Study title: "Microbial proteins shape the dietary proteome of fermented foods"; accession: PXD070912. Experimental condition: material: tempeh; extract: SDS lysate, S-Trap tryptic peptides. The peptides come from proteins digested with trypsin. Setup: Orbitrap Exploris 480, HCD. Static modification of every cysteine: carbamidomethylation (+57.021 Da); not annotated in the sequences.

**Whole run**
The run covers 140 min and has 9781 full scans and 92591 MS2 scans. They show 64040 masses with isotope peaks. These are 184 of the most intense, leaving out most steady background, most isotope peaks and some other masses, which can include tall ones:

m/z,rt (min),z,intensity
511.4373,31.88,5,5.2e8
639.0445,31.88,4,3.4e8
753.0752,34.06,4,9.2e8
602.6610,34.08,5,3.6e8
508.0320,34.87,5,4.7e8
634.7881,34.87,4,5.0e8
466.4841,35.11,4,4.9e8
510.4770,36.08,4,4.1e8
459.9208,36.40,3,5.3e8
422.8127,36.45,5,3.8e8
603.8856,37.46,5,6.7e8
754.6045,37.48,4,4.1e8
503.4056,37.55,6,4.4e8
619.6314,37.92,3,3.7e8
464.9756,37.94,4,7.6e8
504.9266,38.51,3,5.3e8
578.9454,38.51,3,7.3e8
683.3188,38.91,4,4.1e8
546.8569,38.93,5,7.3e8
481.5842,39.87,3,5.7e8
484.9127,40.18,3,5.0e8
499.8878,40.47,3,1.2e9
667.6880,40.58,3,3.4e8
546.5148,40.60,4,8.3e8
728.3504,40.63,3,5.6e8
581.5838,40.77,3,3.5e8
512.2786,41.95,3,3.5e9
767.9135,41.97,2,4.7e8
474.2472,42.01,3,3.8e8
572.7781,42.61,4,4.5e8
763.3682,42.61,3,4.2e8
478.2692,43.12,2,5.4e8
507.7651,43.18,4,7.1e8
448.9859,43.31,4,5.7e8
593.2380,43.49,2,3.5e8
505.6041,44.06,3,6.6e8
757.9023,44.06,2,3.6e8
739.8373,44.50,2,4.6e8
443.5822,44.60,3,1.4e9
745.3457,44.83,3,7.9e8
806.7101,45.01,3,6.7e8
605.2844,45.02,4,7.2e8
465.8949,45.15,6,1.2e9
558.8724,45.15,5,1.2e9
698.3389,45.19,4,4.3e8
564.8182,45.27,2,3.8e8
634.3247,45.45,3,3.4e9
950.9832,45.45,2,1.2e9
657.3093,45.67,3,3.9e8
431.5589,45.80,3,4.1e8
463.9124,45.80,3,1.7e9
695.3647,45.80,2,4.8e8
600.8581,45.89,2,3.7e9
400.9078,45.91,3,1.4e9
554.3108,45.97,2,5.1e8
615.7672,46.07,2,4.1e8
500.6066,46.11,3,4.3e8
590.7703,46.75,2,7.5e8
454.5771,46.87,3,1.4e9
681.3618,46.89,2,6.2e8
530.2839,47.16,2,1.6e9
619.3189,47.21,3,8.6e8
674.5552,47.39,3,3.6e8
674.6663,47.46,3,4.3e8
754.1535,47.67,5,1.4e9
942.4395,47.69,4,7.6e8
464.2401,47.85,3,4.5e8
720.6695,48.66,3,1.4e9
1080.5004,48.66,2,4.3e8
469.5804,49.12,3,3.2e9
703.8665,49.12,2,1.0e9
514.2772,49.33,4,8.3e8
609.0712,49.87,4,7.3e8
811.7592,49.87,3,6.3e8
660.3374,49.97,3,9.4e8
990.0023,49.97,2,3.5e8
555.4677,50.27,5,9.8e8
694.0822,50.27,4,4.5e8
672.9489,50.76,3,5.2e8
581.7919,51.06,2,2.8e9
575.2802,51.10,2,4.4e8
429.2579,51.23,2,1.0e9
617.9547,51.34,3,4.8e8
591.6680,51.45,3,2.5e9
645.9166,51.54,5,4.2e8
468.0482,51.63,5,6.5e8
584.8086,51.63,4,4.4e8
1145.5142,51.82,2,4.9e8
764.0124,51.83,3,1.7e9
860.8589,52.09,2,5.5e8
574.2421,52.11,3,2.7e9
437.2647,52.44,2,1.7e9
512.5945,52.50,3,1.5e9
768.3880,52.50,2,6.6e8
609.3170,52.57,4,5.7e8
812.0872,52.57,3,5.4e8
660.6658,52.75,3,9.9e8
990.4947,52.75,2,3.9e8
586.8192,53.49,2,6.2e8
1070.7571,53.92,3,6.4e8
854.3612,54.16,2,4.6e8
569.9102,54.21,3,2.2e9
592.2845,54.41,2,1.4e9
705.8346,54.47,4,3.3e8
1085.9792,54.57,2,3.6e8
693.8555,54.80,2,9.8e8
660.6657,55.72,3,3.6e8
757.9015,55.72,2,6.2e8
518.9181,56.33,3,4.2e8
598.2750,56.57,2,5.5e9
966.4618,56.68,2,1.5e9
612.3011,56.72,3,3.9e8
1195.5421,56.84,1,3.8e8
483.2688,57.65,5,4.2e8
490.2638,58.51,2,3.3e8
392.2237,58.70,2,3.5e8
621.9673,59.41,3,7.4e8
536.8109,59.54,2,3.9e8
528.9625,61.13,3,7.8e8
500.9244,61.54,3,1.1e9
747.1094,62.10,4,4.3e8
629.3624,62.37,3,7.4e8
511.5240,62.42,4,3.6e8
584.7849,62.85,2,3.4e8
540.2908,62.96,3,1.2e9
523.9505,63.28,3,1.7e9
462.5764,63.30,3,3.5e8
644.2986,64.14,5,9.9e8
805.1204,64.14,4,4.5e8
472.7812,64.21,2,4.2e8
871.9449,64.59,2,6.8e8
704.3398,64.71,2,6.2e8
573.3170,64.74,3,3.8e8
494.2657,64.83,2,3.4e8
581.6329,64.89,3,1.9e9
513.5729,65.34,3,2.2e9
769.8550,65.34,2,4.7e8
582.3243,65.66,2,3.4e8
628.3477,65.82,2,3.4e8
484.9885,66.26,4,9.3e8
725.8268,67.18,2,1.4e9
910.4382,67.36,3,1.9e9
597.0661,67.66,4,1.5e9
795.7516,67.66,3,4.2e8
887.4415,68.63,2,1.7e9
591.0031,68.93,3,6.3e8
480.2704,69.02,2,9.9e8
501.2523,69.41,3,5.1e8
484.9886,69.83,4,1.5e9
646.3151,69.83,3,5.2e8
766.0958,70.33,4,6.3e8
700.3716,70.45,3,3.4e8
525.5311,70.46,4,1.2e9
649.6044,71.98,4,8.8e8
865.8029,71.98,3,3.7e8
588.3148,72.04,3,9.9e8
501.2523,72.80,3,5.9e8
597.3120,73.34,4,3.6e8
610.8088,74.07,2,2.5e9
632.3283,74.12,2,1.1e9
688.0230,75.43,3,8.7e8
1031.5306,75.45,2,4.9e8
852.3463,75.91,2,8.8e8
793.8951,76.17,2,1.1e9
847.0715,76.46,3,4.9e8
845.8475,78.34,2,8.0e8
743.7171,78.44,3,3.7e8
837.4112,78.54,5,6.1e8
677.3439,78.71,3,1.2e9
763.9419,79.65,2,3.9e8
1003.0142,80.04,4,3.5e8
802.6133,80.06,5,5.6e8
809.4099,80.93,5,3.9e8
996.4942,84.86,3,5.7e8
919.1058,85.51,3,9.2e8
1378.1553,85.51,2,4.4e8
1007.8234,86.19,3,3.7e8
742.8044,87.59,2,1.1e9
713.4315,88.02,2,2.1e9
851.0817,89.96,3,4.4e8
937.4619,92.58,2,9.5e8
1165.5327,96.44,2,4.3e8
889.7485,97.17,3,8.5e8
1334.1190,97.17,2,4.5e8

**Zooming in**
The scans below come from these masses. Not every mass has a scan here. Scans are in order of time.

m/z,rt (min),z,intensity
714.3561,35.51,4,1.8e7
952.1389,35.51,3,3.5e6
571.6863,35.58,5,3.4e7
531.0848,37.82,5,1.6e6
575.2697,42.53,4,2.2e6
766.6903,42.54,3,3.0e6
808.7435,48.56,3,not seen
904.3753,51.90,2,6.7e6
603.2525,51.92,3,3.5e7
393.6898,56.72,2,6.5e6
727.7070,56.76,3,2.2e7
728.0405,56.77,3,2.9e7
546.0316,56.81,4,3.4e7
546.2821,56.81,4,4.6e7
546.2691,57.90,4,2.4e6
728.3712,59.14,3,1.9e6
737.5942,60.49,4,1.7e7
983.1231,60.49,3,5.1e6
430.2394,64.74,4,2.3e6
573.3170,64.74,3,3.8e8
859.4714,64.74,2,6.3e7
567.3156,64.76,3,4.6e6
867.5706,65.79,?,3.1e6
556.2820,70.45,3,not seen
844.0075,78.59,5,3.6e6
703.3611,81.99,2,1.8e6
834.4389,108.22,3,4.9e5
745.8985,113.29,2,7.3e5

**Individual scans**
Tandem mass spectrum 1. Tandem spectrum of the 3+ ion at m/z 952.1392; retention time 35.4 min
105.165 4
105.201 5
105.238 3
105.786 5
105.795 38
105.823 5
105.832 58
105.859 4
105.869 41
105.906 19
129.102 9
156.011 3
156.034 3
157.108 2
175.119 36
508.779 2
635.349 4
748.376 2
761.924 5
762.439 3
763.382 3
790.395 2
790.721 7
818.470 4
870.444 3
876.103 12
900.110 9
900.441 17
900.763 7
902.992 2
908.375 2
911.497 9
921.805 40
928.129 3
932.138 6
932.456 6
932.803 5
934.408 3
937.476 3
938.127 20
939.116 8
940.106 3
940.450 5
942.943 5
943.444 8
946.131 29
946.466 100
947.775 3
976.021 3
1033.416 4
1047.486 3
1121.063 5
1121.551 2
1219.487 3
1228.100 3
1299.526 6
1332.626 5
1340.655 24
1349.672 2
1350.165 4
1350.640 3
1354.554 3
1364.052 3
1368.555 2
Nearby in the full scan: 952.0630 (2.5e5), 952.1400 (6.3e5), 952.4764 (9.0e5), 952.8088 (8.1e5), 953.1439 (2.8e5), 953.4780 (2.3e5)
Ion assignments:
y1+ 175.12
y6+ 763.38
y8++ 508.78
y10++ 635.35
y12++ 761.92
y13++ 818.47
y15++ 911.50
y16++ 976.02
y21+++ 876.10
b8+ 1033.42
b10+ 1219.49
b22++ 1340.66
y1-H2O+ 157.11
y15-NH3++ 902.99
p-H2O+++ 946.13
p-NH3+++ 946.47
Peptide candidates:
#1 VEKEECEEGEIPRPRPRPQHPER: probable, 90%

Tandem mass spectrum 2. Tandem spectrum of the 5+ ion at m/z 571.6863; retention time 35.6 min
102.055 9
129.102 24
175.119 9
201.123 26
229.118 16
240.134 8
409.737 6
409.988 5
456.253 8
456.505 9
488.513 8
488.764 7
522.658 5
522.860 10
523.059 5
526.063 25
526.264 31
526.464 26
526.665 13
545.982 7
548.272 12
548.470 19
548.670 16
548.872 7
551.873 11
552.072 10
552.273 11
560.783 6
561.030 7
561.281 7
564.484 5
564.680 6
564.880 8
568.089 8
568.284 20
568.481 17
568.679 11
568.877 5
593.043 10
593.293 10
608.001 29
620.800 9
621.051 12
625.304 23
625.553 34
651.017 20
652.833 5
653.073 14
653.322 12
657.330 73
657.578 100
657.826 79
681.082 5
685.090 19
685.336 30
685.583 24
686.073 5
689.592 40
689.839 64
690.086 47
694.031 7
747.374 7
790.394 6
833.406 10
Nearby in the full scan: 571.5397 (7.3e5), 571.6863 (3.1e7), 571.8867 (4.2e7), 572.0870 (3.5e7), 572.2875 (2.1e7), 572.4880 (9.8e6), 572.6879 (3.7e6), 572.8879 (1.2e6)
Ion assignments:
y1+ 175.12
y13+++ 545.98
y15+++ 608.00
y16+++ 651.02
y17+++ 694.03
y18+++ 747.37
y19+++ 790.39
y20+++ 833.41
y21^5 526.06
y22^5 551.87
b2+ 229.12
a2+ 201.12
p-H2O^5 568.09
p-NH3^5 568.28
imm E 102.06
y21^5 13C 526.26
y21^5 13C2 526.46
y21^5 13C3 526.67
y22^5 13C 552.07
y22^5 13C2 552.27
p-NH3^5 13C 568.48
p-NH3^5 13C2 568.68
p-NH3^5 13C3 568.88
Peptide candidates:
#1 VEKEECEEGEIPRPRPRPQHPER: probable, 90%

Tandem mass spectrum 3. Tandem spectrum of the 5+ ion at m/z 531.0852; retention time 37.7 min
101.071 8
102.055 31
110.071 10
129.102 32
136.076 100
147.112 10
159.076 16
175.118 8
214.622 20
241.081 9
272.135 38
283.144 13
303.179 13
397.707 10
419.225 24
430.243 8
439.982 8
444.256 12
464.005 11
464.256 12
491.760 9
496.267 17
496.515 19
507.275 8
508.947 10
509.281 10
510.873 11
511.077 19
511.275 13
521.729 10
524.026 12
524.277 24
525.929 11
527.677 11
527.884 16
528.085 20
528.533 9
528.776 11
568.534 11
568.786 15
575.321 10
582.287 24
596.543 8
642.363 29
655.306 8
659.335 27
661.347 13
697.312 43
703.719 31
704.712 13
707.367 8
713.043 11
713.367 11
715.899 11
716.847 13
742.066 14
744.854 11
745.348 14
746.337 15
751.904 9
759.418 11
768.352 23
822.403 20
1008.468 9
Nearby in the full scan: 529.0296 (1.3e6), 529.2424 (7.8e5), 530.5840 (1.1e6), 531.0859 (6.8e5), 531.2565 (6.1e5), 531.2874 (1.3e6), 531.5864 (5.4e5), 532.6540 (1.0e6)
Ion assignments:
y4+ 444.26
y12++ 575.32
y16++ 751.90
y22+++ 703.72
y23+++ 742.07
b3++ 214.62
b4++ 272.14
b9++ 511.28
b21+++ 713.04
y1-H2O+ 102.06
b13-H2O++ 707.37
p-NH3^5 527.68
imm Q 101.07
Peptide candidates:
#1 RRDDAPRPGQPGQAPRPAGVGAPART: probable, 90%
Probable second peptide in the scan: TGSKVGEYADYGSQK (3+, m/z 530.59): y1+ 147.11, b2+ 159.08, y4+ 419.23, y5+ 582.29, b7+ 659.34, y6+ 697.31, y7+ 768.35, b8+ 822.40, b10+ 1008.47

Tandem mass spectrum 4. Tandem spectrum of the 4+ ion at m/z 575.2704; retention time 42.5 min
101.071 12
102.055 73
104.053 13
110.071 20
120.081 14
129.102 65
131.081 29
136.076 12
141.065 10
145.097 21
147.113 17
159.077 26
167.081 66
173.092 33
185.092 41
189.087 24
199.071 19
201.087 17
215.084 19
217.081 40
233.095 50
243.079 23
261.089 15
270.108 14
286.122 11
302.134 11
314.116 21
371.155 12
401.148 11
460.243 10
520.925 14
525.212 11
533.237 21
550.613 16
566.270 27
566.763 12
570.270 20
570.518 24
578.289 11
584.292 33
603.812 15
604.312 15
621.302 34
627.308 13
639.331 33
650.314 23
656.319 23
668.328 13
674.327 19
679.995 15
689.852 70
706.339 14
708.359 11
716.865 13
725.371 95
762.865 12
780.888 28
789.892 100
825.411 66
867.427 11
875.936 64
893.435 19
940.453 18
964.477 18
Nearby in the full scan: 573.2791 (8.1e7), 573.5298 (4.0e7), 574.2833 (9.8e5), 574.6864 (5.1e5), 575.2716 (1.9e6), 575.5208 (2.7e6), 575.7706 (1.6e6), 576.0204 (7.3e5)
Ion assignments:
y1+ 147.11
y8+ 893.44
y9+ 964.48
y11++ 603.81
y12++ 639.33
y13++ 689.85
y13+++ 460.24
y14++ 725.37
y15++ 789.89
y16++ 825.41
y16+++ 550.61
y17++ 875.94
y17+++ 584.29
y18++ 940.45
y18+++ 627.31
y19+++ 656.32
y20+++ 680.00
b2+ 261.09
y1-H2O+ 129.10
y14-NH3++ 716.87
y15-H2O++ 780.89
y17-NH3++ 867.43
b2-H2O+ 243.08
b3-H2O+ 314.12
b4-H2O+ 401.15
a1+ 102.06
a2+ 233.10
int(AS-CO) 131.08
int(AS-H2O) 141.07
int(TA-CO) 145.10
int(AS) 159.08
int(TA) 173.09
int(SE-CO) 189.09
int(SE-H2O) 199.07
int(AE) 201.09
int(SE) 217.08
int(ETA) 302.13
imm M 104.05
y11++ 13C 604.31
Peptide candidates:
#1 EMASETAEATANKAGEMKEATK: secure, 99%

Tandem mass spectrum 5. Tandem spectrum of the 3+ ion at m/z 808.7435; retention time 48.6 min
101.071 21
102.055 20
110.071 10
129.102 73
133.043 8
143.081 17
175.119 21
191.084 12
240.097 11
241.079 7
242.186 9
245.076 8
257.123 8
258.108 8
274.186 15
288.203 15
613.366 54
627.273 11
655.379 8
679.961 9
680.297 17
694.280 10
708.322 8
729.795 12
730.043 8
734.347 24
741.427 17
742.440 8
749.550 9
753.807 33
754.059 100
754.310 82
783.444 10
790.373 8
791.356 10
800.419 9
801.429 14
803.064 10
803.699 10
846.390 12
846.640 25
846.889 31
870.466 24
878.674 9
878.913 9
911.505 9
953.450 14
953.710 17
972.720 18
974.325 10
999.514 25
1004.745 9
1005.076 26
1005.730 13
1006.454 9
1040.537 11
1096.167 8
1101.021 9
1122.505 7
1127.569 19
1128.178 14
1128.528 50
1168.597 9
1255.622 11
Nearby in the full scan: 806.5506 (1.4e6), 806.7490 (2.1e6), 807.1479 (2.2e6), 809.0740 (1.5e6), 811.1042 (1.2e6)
Ion assignments:
y1+ 175.12
y2+ 274.19
y5+ 613.37
y6+ 741.43
y7+ 870.47
y8+ 999.51
y9+ 1127.57
y10+ 1255.62
b6+ 655.38
b7+ 783.44
b8+ 911.51
b9+ 1040.54
a2+ 129.10
a3+ 242.19
p-NH3+++ 803.06
imm Q 101.07
imm E 102.06
Peptide candidates:
#1 VGLKEQQQEEQQEEQPLEVR: probable, 90%

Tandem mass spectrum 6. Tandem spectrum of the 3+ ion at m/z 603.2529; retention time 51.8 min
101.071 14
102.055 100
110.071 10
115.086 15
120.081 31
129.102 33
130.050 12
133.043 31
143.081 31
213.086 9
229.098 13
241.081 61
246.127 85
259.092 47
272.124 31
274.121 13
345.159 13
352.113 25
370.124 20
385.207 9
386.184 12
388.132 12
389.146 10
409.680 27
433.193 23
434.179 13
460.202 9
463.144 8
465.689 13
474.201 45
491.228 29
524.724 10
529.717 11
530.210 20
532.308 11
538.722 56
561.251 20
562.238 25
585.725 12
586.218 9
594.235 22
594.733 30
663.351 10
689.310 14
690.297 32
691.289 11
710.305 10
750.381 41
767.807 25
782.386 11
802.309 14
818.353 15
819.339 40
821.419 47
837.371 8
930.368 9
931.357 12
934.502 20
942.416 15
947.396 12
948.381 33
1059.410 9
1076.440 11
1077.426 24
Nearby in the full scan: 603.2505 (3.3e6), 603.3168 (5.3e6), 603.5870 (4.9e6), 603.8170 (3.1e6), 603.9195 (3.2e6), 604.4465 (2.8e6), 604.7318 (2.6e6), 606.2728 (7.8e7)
Ion assignments:
y4+ 491.23
y6+ 782.39
y7+ 942.42
y11++ 710.31
b2+ 274.12
b3+ 389.15
y4-NH3+ 474.20
a1+ 133.04
a2+ 246.13
int(KPC) 386.18
imm F 120.08
Peptide candidates:
#1 CLDTNDFCYKPCKS: probable, 85%

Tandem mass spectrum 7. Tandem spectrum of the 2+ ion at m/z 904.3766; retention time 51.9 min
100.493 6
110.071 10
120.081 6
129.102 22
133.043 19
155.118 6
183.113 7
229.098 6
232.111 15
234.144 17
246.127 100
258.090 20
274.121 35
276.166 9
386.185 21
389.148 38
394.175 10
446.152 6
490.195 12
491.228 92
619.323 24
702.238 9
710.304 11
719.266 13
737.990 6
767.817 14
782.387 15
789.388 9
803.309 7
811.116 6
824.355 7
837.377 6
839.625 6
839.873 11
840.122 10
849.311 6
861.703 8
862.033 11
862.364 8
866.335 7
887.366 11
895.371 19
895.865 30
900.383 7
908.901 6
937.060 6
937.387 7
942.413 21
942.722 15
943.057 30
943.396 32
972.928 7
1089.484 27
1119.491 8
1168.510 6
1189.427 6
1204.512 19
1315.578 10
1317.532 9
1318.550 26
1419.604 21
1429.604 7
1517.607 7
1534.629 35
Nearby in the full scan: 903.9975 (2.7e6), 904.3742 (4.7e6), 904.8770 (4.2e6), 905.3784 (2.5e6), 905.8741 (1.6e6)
Same neutral mass as scan 6, in a different charge state and at about the same time. The peaks in common include scan 6's b2+, b3+, y4+, y6+, y7+ and y11++.
Ion assignments:
y2+ 234.14
y3+ 394.18
y4+ 491.23
y5+ 619.32
y6+ 782.39
y7+ 942.41
y8+ 1089.48
y9+ 1204.51
y10+ 1318.55
y11+ 1419.60
y11++ 710.30
y12+ 1534.63
y12++ 767.82
y13++ 824.36
b2+ 274.12
b3+ 389.15
b4+ 490.20
b6+ 719.27
b7+ 866.34
b9+ 1189.43
b10+ 1317.53
y12-NH3+ 1517.61
b6-NH3+ 702.24
b7-NH3+ 849.31
a1+ 133.04
a2+ 246.13
p-H2O++ 895.37
p-NH3++ 895.87
int(PC) 258.09
int(KPC) 386.19
int(DTND) 446.15
imm F 120.08
Peptide candidates:
#1 CLDTNDFCYKPCKS: secure, 99%

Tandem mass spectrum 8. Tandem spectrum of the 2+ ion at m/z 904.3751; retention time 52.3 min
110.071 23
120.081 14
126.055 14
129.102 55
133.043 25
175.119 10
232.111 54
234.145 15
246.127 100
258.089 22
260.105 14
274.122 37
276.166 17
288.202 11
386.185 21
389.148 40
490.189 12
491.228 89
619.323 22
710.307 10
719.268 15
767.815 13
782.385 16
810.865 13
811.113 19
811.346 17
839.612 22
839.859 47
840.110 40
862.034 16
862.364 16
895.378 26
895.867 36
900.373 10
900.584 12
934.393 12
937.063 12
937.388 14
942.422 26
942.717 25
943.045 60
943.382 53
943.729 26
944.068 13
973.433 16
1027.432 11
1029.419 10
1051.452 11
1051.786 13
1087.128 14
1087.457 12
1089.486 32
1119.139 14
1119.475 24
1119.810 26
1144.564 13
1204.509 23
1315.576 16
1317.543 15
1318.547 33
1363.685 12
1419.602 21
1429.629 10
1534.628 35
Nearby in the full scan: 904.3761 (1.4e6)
The same neutral mass as scan 6, at another charge. Recurring here: scan 6's b2+, b3+, y4+, y6+, y7+ and y11++.
Ion assignments:
y2+ 234.15
y4+ 491.23
y5+ 619.32
y6+ 782.39
y7+ 942.42
y8+ 1089.49
y9+ 1204.51
y10+ 1318.55
y11+ 1419.60
y11++ 710.31
y12+ 1534.63
y12++ 767.82
b2+ 274.12
b3+ 389.15
b6+ 719.27
a1+ 133.04
a2+ 246.13
p-H2O++ 895.38
p-NH3++ 895.87
int(PC) 258.09
int(KPC) 386.19
imm F 120.08
Peptide candidates:
#1 CLDTNDFCYKPCKS: secure, 99%

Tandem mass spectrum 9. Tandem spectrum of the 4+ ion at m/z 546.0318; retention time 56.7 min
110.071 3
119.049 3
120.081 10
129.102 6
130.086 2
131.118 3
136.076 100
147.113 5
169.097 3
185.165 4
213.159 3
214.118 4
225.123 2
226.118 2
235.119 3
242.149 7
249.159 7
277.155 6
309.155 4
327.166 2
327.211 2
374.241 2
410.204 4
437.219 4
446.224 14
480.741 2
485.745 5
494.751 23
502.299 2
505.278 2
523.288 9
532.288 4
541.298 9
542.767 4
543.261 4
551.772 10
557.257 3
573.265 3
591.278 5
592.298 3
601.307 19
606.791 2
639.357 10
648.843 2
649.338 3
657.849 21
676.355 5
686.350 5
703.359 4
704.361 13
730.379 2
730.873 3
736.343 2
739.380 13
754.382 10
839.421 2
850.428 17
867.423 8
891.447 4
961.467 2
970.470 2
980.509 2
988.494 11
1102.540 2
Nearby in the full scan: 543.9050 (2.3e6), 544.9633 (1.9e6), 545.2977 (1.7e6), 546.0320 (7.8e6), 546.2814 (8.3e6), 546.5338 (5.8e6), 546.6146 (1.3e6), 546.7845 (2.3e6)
Ion assignments:
y1+ 147.11
y3+ 374.24
y4+ 502.30
y5+ 639.36
y6+ 754.38
y7+ 891.45
y7++ 446.22
y8+ 988.49
y8++ 494.75
y9+ 1102.54
y9++ 551.77
y10++ 601.31
y11++ 657.85
y12++ 739.38
b6+ 541.30
b7+ 704.36
b8+ 867.42
b9+ 980.51
b17++ 961.47
y1-H2O+ 129.10
y1-NH3+ 130.09
y7-H2O++ 437.22
y8-H2O++ 485.75
y9-H2O++ 542.77
y9-NH3++ 543.26
y10-H2O++ 592.30
y11-H2O++ 648.84
y11-NH3++ 649.34
y12-H2O++ 730.38
y12-NH3++ 730.87
b6-H2O+ 523.29
b7-H2O+ 686.35
int(PA) 169.10
int(LV-CO) 185.17
int(LV) 213.16
int(VN) 214.12
int(PAG) 226.12
int(PH) 235.12
int(YL-CO) 249.16
int(YL) 277.16
int(PAGT) 327.17
int(PAGTTY) 591.28
imm H 110.07
imm Y 136.08
Peptide candidates:
#1 IPAGTTYYLVNPHDHQNLK: secure, 99%

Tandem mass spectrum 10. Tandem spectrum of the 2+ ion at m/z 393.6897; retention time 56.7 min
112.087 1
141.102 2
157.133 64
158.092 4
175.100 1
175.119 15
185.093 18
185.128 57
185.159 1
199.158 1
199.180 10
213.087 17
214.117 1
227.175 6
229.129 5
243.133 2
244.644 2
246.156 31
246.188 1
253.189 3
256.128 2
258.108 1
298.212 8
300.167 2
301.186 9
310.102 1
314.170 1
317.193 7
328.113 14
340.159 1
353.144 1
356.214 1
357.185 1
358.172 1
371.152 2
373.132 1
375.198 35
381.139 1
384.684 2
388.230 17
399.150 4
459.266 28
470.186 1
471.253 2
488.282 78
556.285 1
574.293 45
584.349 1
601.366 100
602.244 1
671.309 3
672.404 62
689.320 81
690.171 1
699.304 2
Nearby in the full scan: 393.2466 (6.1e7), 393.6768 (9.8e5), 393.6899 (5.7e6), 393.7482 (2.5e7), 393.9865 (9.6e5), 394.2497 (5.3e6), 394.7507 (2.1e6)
Ion assignments:
y1+ 175.12
y2+ 246.16
y3+ 317.19
y4+ 388.23
y5+ 459.27
y6+ 574.29
y7+ 689.32
b2+ 213.09
b3+ 328.11
b4+ 399.15
b5+ 470.19
y1-NH3+ 158.09
y2-NH3+ 229.13
y3-NH3+ 300.17
y6-H2O+ 556.29
y7-H2O+ 671.31
b3-H2O+ 310.10
b4-H2O+ 381.14
a2+ 185.09
p-H2O++ 384.68
int(AAA) 214.12
int(DAA) 258.11
int(DDAA) 373.13
imm R-NH3 112.09
Peptide candidates:
#1 PDDAAAAR: secure, 99%

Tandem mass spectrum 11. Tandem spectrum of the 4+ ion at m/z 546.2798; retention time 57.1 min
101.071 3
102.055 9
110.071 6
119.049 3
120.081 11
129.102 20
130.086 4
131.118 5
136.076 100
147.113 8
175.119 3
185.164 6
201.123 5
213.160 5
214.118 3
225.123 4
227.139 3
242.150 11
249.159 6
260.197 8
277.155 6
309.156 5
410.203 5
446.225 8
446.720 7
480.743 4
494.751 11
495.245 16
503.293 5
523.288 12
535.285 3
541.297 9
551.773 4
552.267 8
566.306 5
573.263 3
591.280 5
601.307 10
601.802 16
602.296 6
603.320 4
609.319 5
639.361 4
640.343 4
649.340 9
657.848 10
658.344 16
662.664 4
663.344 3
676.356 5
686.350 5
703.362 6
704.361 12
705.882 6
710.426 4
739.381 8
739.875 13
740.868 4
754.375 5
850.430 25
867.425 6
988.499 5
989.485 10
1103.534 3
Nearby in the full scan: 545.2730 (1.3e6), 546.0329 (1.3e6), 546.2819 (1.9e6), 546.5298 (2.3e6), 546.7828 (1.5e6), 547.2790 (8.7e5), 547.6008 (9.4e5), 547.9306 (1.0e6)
Against scan 9, this peptide measures about 0.99 Da heavier. The peaks in common include that scan's b7+, b8+, y1+, y5+, y6+, y7++, y8+ and y8++. Shifted by that mass, divided by the ion's charge: that scan's y9+ to 1103.53, y9++ to 552.27, y10++ to 601.80, y11++ to 658.34, y12++ to 739.88.
Ion assignments:
y1+ 147.11
y2+ 260.20
y5+ 639.36
y6+ 754.38
y7++ 446.23
y8+ 988.50
y8++ 494.75
y9+ 1103.53
y9++ 552.27
y10++ 601.80
y11++ 658.34
y12++ 739.88
b6+ 541.30
b7+ 704.36
b8+ 867.43
y1-H2O+ 129.10
y1-NH3+ 130.09
y11-H2O++ 649.34
b6-H2O+ 523.29
b7-H2O+ 686.35
int(LV-CO) 185.16
int(LV) 213.16
int(YL-CO) 249.16
int(YL) 277.16
int(PAGTTY) 591.28
imm Q 101.07
imm H 110.07
imm Y 136.08
Peptide candidates:
#1 IPAGTTYYLVN(deam)PHDHQNLK: favoured, 70%
#2 IPAGTTYYLVNPHDHQN(deam)LK: outside chance, 15%
These differ only in where the modification sits.

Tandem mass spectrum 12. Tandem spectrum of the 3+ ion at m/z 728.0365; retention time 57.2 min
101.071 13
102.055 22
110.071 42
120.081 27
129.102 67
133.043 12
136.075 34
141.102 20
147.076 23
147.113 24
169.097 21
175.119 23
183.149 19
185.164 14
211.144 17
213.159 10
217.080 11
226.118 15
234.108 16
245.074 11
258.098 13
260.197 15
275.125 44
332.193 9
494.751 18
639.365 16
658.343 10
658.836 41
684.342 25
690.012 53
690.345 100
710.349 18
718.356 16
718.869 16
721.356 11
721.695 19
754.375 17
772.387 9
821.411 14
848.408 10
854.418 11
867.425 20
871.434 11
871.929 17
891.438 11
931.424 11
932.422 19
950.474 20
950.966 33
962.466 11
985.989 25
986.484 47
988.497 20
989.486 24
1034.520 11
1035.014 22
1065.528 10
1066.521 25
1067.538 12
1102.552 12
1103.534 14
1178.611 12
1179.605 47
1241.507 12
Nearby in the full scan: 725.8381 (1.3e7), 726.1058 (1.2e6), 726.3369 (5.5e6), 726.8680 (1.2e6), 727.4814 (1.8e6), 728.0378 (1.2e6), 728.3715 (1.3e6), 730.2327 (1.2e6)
Against scan 9, this peptide measures about 0.99 Da heavier. The peaks in common include scan 9's b8+, y1+, y5+, y6+, y7+, y8+ and y8++. Shifted by that mass, divided by the ion's charge: that scan's y9+ to 1103.53, y11++ to 658.34.
Ion assignments:
y1+ 147.11
y2+ 260.20
y5+ 639.37
y6+ 754.38
y7+ 891.44
y8+ 988.50
y8++ 494.75
y9+ 1103.53
y11++ 658.34
y13++ 821.41
y14++ 871.93
y16++ 950.97
y17++ 986.48
y18++ 1035.01
y18+++ 690.35
b2+ 211.14
b8+ 867.43
b14++ 772.39
y1-H2O+ 129.10
a2+ 183.15
int(PAG) 226.12
imm Q 101.07
imm H 110.07
imm Y 136.08
Peptide candidates:
#1 IPAGTTYYLVN(deam)PHDHQNLK: secure, 98%

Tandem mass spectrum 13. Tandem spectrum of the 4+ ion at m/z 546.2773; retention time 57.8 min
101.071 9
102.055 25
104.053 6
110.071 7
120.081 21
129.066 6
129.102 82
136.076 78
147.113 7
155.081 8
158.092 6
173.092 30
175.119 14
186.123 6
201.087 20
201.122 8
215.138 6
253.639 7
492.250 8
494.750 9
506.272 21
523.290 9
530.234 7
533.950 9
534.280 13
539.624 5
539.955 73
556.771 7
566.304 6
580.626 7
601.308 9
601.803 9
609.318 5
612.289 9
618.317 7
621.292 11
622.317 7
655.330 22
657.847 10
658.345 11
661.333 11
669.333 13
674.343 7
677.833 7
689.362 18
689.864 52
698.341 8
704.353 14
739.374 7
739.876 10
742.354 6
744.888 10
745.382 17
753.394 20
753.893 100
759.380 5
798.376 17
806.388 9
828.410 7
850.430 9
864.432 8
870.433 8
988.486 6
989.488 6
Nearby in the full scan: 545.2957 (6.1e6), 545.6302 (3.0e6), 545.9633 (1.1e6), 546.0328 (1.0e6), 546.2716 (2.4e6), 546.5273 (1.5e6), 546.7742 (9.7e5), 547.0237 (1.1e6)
Ion assignments:
y1+ 147.11
y8+ 988.49
y8++ 494.75
y10++ 601.80
y11++ 658.35
y12++ 739.88
b7+ 704.35
y1-H2O+ 129.10
b6-H2O+ 523.29
imm Q 101.07
imm H 110.07
imm Y 136.08
y8+ 13C 989.49
Peptide candidates:
#1 IPAGTTYYLVN(deam)PHDHQNLK: uncertain, 45%
#2 IPAGTTYYLVNPHDHQNLK at M+1: outside chance, 5%
The 1 Da shift has two readings: isotope or deamidation.

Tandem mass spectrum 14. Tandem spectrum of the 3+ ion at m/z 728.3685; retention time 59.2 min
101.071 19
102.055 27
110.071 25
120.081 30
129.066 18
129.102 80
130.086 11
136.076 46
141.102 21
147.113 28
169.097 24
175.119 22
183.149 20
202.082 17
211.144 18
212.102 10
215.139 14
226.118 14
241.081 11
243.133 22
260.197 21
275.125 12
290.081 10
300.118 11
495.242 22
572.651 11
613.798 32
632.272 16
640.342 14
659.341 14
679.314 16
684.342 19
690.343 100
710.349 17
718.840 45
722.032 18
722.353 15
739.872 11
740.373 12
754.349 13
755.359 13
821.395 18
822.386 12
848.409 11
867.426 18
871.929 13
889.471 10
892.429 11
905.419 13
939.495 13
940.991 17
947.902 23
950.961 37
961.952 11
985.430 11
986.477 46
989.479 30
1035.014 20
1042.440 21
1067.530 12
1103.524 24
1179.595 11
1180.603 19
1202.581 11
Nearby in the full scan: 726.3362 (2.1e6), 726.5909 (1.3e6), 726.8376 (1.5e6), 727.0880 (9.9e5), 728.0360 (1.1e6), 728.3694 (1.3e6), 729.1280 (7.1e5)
Ion assignments:
y1+ 147.11
y2+ 260.20
y5+ 640.34
y6+ 755.36
y7+ 892.43
y8+ 989.48
y8++ 495.24
y9+ 1103.52
y10+ 1202.58
y12++ 739.87
y13++ 821.40
y14++ 871.93
y16++ 950.96
y17++ 986.48
y18++ 1035.01
y18+++ 690.34
b2+ 211.14
b8+ 867.43
b17++ 961.95
y1-H2O+ 129.10
y1-NH3+ 130.09
a2+ 183.15
p-H2O+++ 722.03
p-NH3+++ 722.35
int(PAG) 226.12
imm Q 101.07
imm H 110.07
imm Y 136.08
y12++ 13C 740.37
Peptide candidates:
#1 IPAGTTYYLVNPHDHQN(deam)LK at M+1: probable, 90%

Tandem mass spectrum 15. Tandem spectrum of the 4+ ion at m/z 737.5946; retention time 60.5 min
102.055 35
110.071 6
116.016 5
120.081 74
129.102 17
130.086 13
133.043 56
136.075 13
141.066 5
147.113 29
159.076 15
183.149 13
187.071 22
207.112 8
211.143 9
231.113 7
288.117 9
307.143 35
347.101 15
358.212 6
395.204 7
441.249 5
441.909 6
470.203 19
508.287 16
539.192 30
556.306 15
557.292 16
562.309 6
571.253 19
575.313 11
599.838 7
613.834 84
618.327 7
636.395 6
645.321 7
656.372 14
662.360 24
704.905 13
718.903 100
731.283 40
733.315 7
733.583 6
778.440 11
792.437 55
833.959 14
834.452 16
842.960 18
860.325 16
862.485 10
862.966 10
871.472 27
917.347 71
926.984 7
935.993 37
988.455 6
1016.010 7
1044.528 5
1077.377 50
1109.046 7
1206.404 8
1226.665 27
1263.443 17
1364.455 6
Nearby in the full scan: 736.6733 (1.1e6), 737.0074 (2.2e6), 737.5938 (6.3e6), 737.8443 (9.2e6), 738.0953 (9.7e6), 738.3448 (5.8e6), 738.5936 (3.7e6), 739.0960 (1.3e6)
Ion assignments:
y1+ 147.11
y2+ 307.14
y3+ 470.20
y4+ 571.25
y5+ 731.28
y6+ 860.33
y7+ 917.35
y8+ 1077.38
y8++ 539.19
y10+ 1263.44
b4+ 395.20
b5+ 508.29
b11++ 557.29
b12+ 1226.67
b12++ 613.83
b13++ 662.36
b13+++ 441.91
b14++ 718.90
b15++ 792.44
b16++ 842.96
b16+++ 562.31
b17++ 871.47
b18++ 935.99
b19++ 1016.01
b20++ 1044.53
b21++ 1109.05
y1-NH3+ 130.09
b7-H2O++ 358.21
b16-H2O++ 833.96
b16-NH3++ 834.45
b17-NH3++ 862.97
b18-H2O++ 926.98
a2+ 129.10
int(TG-H2O) 141.07
int(TG) 159.08
int(LP-CO) 183.15
int(GE) 187.07
int(LP) 211.14
int(TGE) 288.12
int(GEC) 347.10
int(PIFTGE) 645.32
imm E 102.06
imm H 110.07
imm F 120.08
imm C(cam) 133.04
imm Y 136.08
Peptide candidates:
#1 GVTHLKPGDHALPIFTGECGECTYCK: secure, 98%

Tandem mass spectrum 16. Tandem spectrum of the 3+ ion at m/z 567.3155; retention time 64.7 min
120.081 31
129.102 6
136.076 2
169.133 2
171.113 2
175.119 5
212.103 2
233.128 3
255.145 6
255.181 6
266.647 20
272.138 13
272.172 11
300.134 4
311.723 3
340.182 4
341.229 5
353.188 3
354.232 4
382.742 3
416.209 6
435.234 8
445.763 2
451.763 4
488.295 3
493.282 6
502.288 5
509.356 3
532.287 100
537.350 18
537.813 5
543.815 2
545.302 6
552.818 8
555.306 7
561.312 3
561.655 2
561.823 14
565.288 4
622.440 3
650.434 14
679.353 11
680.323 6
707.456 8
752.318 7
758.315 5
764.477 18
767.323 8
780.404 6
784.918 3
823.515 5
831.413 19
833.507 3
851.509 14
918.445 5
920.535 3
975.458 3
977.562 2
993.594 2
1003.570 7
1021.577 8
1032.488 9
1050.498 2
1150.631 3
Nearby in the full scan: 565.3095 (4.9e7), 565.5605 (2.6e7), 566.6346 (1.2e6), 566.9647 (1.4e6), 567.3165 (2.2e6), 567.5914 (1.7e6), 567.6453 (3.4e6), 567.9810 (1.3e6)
Ion assignments:
y1+ 175.12
y2+ 272.17
y3+ 435.23
y4+ 532.29
y4++ 266.65
y5+ 679.35
y5++ 340.18
y6+ 780.40
y10+ 1050.50
b3+ 341.23
b5+ 537.35
b6+ 650.43
b7+ 707.46
b7++ 354.23
b8+ 764.48
b8++ 382.74
b9+ 851.51
b10+ 920.54
b11+ 1021.58
y2-NH3+ 255.15
y7-H2O+ 831.41
y7-H2O++ 416.21
y8-H2O+ 918.45
y10-H2O+ 1032.49
y15-H2O++ 784.92
b10-H2O++ 451.76
b11-H2O+ 1003.57
b11-H2O++ 502.29
b12-H2O+ 1150.63
a5+ 509.36
a6+ 622.44
a9+ 823.52
p-H2O+++ 561.31
int(LG) 171.11
imm F 120.08
imm Y 136.08
Peptide candidates:
#1 LARPVLGGSS(-h2o)TFPYPR: favoured, 80%

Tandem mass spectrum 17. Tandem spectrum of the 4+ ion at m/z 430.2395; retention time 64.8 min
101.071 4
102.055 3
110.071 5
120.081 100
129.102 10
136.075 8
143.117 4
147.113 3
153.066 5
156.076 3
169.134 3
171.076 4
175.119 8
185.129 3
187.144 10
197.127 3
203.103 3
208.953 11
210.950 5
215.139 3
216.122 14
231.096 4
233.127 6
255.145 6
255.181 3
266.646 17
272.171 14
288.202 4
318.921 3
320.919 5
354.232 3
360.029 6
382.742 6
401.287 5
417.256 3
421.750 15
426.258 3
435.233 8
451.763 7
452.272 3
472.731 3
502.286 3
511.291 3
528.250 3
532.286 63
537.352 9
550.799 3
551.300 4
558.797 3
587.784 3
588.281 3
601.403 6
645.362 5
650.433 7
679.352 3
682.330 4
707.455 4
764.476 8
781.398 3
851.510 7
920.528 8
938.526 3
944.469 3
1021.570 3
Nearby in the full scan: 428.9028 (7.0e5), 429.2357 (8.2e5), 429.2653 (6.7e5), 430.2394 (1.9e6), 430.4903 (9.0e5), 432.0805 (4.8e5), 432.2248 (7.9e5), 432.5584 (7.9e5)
Ion assignments:
y1+ 175.12
y2+ 272.17
y3+ 435.23
y4+ 532.29
y4++ 266.65
y5+ 679.35
b2+ 185.13
b5+ 537.35
b6+ 650.43
b7+ 707.46
b7++ 354.23
b8+ 764.48
b8++ 382.74
b9+ 851.51
b9++ 426.26
y2-NH3+ 255.15
b9-H2O++ 417.26
b10-H2O+ 920.53
b11-H2O+ 1021.57
b11-H2O++ 511.29
int(PV-CO) 169.13
int(PV) 197.13
imm F 120.08
imm Y 136.08
Peptide candidates:
#1 LARPVLGGSSTFPYPR: secure, 99%

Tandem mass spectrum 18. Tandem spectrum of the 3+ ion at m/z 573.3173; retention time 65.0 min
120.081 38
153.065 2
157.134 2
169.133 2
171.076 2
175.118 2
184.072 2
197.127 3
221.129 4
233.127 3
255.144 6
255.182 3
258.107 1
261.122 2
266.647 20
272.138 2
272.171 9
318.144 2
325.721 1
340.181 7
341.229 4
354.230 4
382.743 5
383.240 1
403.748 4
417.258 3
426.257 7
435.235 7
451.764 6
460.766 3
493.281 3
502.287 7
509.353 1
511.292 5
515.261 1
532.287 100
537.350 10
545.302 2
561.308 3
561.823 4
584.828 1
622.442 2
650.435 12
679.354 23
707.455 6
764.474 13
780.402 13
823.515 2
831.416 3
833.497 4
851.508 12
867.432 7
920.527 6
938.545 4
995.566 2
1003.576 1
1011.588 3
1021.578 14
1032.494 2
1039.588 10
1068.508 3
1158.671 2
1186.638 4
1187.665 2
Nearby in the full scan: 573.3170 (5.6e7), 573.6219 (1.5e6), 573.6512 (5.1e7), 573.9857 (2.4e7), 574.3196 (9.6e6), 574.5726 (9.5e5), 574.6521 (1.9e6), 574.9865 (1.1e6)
Same neutral mass as scan 17, at another charge and at about the same time. Shared peaks include that scan's b9+, b9++, y1+, y2+, y3+, y4+, y4++ and y5+.
Ion assignments:
y1+ 175.12
y2+ 272.17
y3+ 435.24
y4+ 532.29
y4++ 266.65
y5+ 679.35
y5++ 340.18
y6+ 780.40
y7+ 867.43
y10+ 1068.51
b3+ 341.23
b5+ 537.35
b6+ 650.44
b6++ 325.72
b7+ 707.46
b7++ 354.23
b8+ 764.47
b8++ 382.74
b9+ 851.51
b9++ 426.26
b10+ 938.55
b11+ 1039.59
y2-NH3+ 255.14
y4-NH3+ 515.26
b9-H2O+ 833.50
b10-H2O+ 920.53
b10-H2O++ 460.77
b11-H2O+ 1021.58
b11-H2O++ 511.29
b12-H2O++ 584.83
a2+ 157.13
a5+ 509.35
a6+ 622.44
a9+ 823.52
a11+ 1011.59
int(PV-CO) 169.13
int(PV) 197.13
int(PY-CO) 233.13
int(PY) 261.12
imm F 120.08
Peptide candidates:
#1 LARPVLGGSSTFPYPR: secure, 99%

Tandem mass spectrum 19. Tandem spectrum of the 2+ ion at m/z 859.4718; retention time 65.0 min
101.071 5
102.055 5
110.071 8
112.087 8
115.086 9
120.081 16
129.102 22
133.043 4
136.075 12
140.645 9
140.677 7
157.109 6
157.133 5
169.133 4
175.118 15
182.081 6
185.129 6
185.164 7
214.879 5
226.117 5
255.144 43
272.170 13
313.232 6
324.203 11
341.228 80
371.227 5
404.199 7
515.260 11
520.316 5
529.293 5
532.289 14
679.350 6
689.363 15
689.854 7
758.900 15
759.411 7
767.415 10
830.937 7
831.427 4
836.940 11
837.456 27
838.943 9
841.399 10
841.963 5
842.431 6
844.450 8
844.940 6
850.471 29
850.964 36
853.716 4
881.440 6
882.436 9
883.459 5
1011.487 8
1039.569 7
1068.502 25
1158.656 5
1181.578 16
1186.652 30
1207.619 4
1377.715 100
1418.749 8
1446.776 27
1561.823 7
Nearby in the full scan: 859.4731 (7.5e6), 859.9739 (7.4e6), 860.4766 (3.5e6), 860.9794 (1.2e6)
Same neutral mass as scan 17, at another charge and at about the same time. The peaks in common include scan 17's b2+, y1+, y2+, y4+ and y5+.
Ion assignments:
y1+ 175.12
y2+ 272.17
y4+ 532.29
y5+ 679.35
y9+ 1011.49
y10+ 1068.50
y11+ 1181.58
y13+ 1377.72
y13++ 689.36
y14++ 767.42
b2+ 185.13
b3+ 341.23
b12+ 1186.65
b14+ 1446.78
y1-H2O+ 157.11
y2-NH3+ 255.14
y4-NH3+ 515.26
y14-NH3++ 758.90
b3-NH3+ 324.20
b5-NH3+ 520.32
a2+ 157.13
a3+ 313.23
a12+ 1158.66
p-H2O++ 850.47
p-NH3++ 850.96
imm R-NH3 112.09
imm F 120.08
imm Y 136.08
Peptide candidates:
#1 LARPVLGGSSTFPYPR: secure, 99%

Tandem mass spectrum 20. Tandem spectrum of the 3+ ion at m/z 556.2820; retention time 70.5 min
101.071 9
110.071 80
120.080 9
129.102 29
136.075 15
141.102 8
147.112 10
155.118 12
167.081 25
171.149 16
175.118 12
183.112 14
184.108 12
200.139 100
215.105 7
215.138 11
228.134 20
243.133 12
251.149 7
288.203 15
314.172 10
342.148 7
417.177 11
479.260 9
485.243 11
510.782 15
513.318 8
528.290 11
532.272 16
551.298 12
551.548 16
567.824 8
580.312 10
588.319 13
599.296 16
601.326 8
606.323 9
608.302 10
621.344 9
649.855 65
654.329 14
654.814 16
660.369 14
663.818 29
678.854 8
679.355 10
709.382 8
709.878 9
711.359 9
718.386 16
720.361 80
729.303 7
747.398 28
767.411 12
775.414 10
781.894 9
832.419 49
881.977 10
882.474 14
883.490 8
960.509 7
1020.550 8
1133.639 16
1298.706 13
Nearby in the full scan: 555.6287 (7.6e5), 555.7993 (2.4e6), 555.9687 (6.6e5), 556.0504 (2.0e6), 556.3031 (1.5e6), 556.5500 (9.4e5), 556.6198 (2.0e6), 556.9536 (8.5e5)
Ion assignments:
y1+ 147.11
y6+ 606.32
y8+ 832.42
y9++ 485.24
y11++ 599.30
y12++ 663.82
y13++ 720.36
b2+ 228.13
b11++ 608.30
y1-H2O+ 129.10
y5-NH3+ 532.27
y12-H2O++ 654.81
y13-H2O++ 711.36
a2+ 200.14
int(LE-CO) 215.14
int(LE) 243.13
imm H 110.07
imm F 120.08
Peptide candidates:
#1 NILEIDHPEGPFGTK: probable, 90%

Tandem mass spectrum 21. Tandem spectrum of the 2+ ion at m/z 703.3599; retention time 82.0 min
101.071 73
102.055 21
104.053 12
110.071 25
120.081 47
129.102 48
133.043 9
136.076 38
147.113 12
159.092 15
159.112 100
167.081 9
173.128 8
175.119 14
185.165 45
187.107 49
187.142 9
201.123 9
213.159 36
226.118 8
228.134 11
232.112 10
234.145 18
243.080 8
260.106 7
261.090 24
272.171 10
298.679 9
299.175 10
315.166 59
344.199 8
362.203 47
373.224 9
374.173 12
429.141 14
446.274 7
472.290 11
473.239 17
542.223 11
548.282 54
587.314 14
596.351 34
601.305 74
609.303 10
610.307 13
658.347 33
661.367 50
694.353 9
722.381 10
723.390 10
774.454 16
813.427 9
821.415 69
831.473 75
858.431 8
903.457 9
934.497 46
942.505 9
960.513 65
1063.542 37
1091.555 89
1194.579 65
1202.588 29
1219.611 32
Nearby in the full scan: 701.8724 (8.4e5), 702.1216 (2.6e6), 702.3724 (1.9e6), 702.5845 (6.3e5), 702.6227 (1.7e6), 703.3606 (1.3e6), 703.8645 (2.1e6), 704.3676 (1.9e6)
Ion assignments:
y1+ 147.11
y2+ 234.15
y4+ 362.20
y5+ 548.28
y6+ 661.37
y7+ 774.45
y8+ 831.47
y9+ 960.51
y10+ 1091.56
y11+ 1219.61
y11++ 610.31
b2+ 187.11
b3+ 315.17
b8+ 858.43
y1-H2O+ 129.10
y9-H2O+ 942.51
y11-NH3+ 1202.59
y11-H2O++ 601.31
a2+ 159.11
p-H2O++ 694.35
int(VQ) 228.13
int(QM-CO) 232.11
int(ME-H2O) 243.08
int(QM) 260.11
int(ME) 261.09
imm Q 101.07
imm E 102.06
imm M 104.05
imm W 159.09
Peptide candidates:
#1 SVQMEGLLWGASK: secure, 99%
Probable second peptide in the scan: IVMELYADVTPR (2+, m/z 703.87): y1+ 175.12, b2+ 213.16, y2+ 272.17, b3+ 344.20, y4+ 472.29, b4+ 473.24, y5+ 587.31, y6+ 658.35, y7+ 821.42, y8+ 934.50, y9+ 1063.54, y10+ 1194.58

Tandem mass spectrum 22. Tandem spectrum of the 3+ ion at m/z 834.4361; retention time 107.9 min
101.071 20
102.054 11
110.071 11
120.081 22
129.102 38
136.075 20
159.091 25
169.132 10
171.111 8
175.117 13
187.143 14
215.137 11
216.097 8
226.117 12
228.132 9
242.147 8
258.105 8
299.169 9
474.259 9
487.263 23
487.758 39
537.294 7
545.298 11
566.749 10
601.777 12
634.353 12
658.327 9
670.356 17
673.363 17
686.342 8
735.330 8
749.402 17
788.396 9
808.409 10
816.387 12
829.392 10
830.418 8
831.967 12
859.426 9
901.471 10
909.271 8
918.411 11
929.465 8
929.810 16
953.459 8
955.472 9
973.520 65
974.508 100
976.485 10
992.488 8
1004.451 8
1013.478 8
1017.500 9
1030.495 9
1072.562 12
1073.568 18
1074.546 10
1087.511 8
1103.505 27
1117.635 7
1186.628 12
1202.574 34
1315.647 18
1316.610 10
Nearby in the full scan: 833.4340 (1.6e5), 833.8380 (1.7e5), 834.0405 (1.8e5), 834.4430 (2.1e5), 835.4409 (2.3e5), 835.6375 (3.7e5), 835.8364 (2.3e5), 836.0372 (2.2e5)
Ion assignments:
y1+ 175.12
y7+ 749.40
y9+ 974.51
y9++ 487.76
y10+ 1073.57
y10++ 537.29
b8+ 918.41
b10+ 1103.51
b11+ 1202.57
b12+ 1315.65
imm Q 101.07
imm E 102.05
imm F 120.08
Peptide candidates:
#1 VFDGELQEGQVLIVPQN(deam)FAVAAR: favoured, 80%

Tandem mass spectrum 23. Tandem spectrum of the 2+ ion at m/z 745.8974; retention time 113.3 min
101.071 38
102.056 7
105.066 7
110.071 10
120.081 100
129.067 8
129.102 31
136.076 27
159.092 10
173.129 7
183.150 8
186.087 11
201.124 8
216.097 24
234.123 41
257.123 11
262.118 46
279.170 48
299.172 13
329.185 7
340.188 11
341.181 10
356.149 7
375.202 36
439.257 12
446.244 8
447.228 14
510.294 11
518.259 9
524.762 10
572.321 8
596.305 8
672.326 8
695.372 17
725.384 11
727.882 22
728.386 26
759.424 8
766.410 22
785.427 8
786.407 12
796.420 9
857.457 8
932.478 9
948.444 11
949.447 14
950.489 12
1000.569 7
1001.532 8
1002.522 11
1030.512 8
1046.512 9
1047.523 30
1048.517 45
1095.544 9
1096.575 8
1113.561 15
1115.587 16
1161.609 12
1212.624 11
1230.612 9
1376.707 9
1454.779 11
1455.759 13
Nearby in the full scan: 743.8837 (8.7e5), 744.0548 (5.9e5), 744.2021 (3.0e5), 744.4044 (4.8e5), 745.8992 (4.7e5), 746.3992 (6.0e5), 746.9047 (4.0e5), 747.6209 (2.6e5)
Ion assignments:
y2+ 279.17
y6+ 725.38
y7+ 796.42
b2+ 129.07
b3+ 257.12
b6+ 596.31
b7+ 695.37
b8+ 766.41
b10+ 950.49
b11+ 1113.56
b12+ 1212.62
b10-H2O+ 932.48
b11-H2O+ 1095.54
a2+ 101.07
int(PIE) 340.19
int(PIEV) 439.26
int(PIEVA) 510.29
imm E 102.06
imm F 120.08
imm Y 136.08
Peptide candidates:
#1 AGQPIEVAPSYVFL: secure, 99%

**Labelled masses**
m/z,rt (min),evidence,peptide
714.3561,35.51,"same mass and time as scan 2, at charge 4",VEKEECEEGEIPRPRPRPQHPER
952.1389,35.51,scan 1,VEKEECEEGEIPRPRPRPQHPER
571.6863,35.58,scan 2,VEKEECEEGEIPRPRPRPQHPER
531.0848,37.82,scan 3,RRDDAPRPGQPGQAPRPAGVGAPART
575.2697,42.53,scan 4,EMASETAEATANKAGEMKEATK
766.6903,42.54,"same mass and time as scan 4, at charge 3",EMASETAEATANKAGEMKEATK
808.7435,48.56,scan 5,VGLKEQQQEEQQEEQPLEVR
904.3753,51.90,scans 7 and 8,CLDTNDFCYKPCKS
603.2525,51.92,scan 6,CLDTNDFCYKPCKS
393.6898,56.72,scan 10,PDDAAAAR
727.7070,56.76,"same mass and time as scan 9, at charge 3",IPAGTTYYLVNPHDHQNLK
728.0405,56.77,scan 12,IPAGTTYYLVN(deam)PHDHQNLK
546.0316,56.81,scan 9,IPAGTTYYLVNPHDHQNLK
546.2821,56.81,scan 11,IPAGTTYYLVN(deam)PHDHQNLK (site uncertain)
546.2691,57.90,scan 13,IPAGTTYYLVN(deam)PHDHQNLK (only a guess)
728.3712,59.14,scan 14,IPAGTTYYLVNPHDHQN(deam)LK at M+1
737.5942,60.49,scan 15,GVTHLKPGDHALPIFTGECGECTYCK
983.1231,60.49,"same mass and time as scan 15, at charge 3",GVTHLKPGDHALPIFTGECGECTYCK
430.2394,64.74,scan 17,LARPVLGGSSTFPYPR
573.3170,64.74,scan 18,LARPVLGGSSTFPYPR
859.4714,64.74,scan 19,LARPVLGGSSTFPYPR
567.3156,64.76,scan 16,LARPVLGGSS(-h2o)TFPYPR (uncertain)
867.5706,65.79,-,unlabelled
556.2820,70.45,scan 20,NILEIDHPEGPFGTK
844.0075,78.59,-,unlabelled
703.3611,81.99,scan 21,SVQMEGLLWGASK
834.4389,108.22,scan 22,VFDGELQEGQVLIVPQN(deam)FAVAAR (uncertain)
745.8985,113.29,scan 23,AGQPIEVAPSYVFL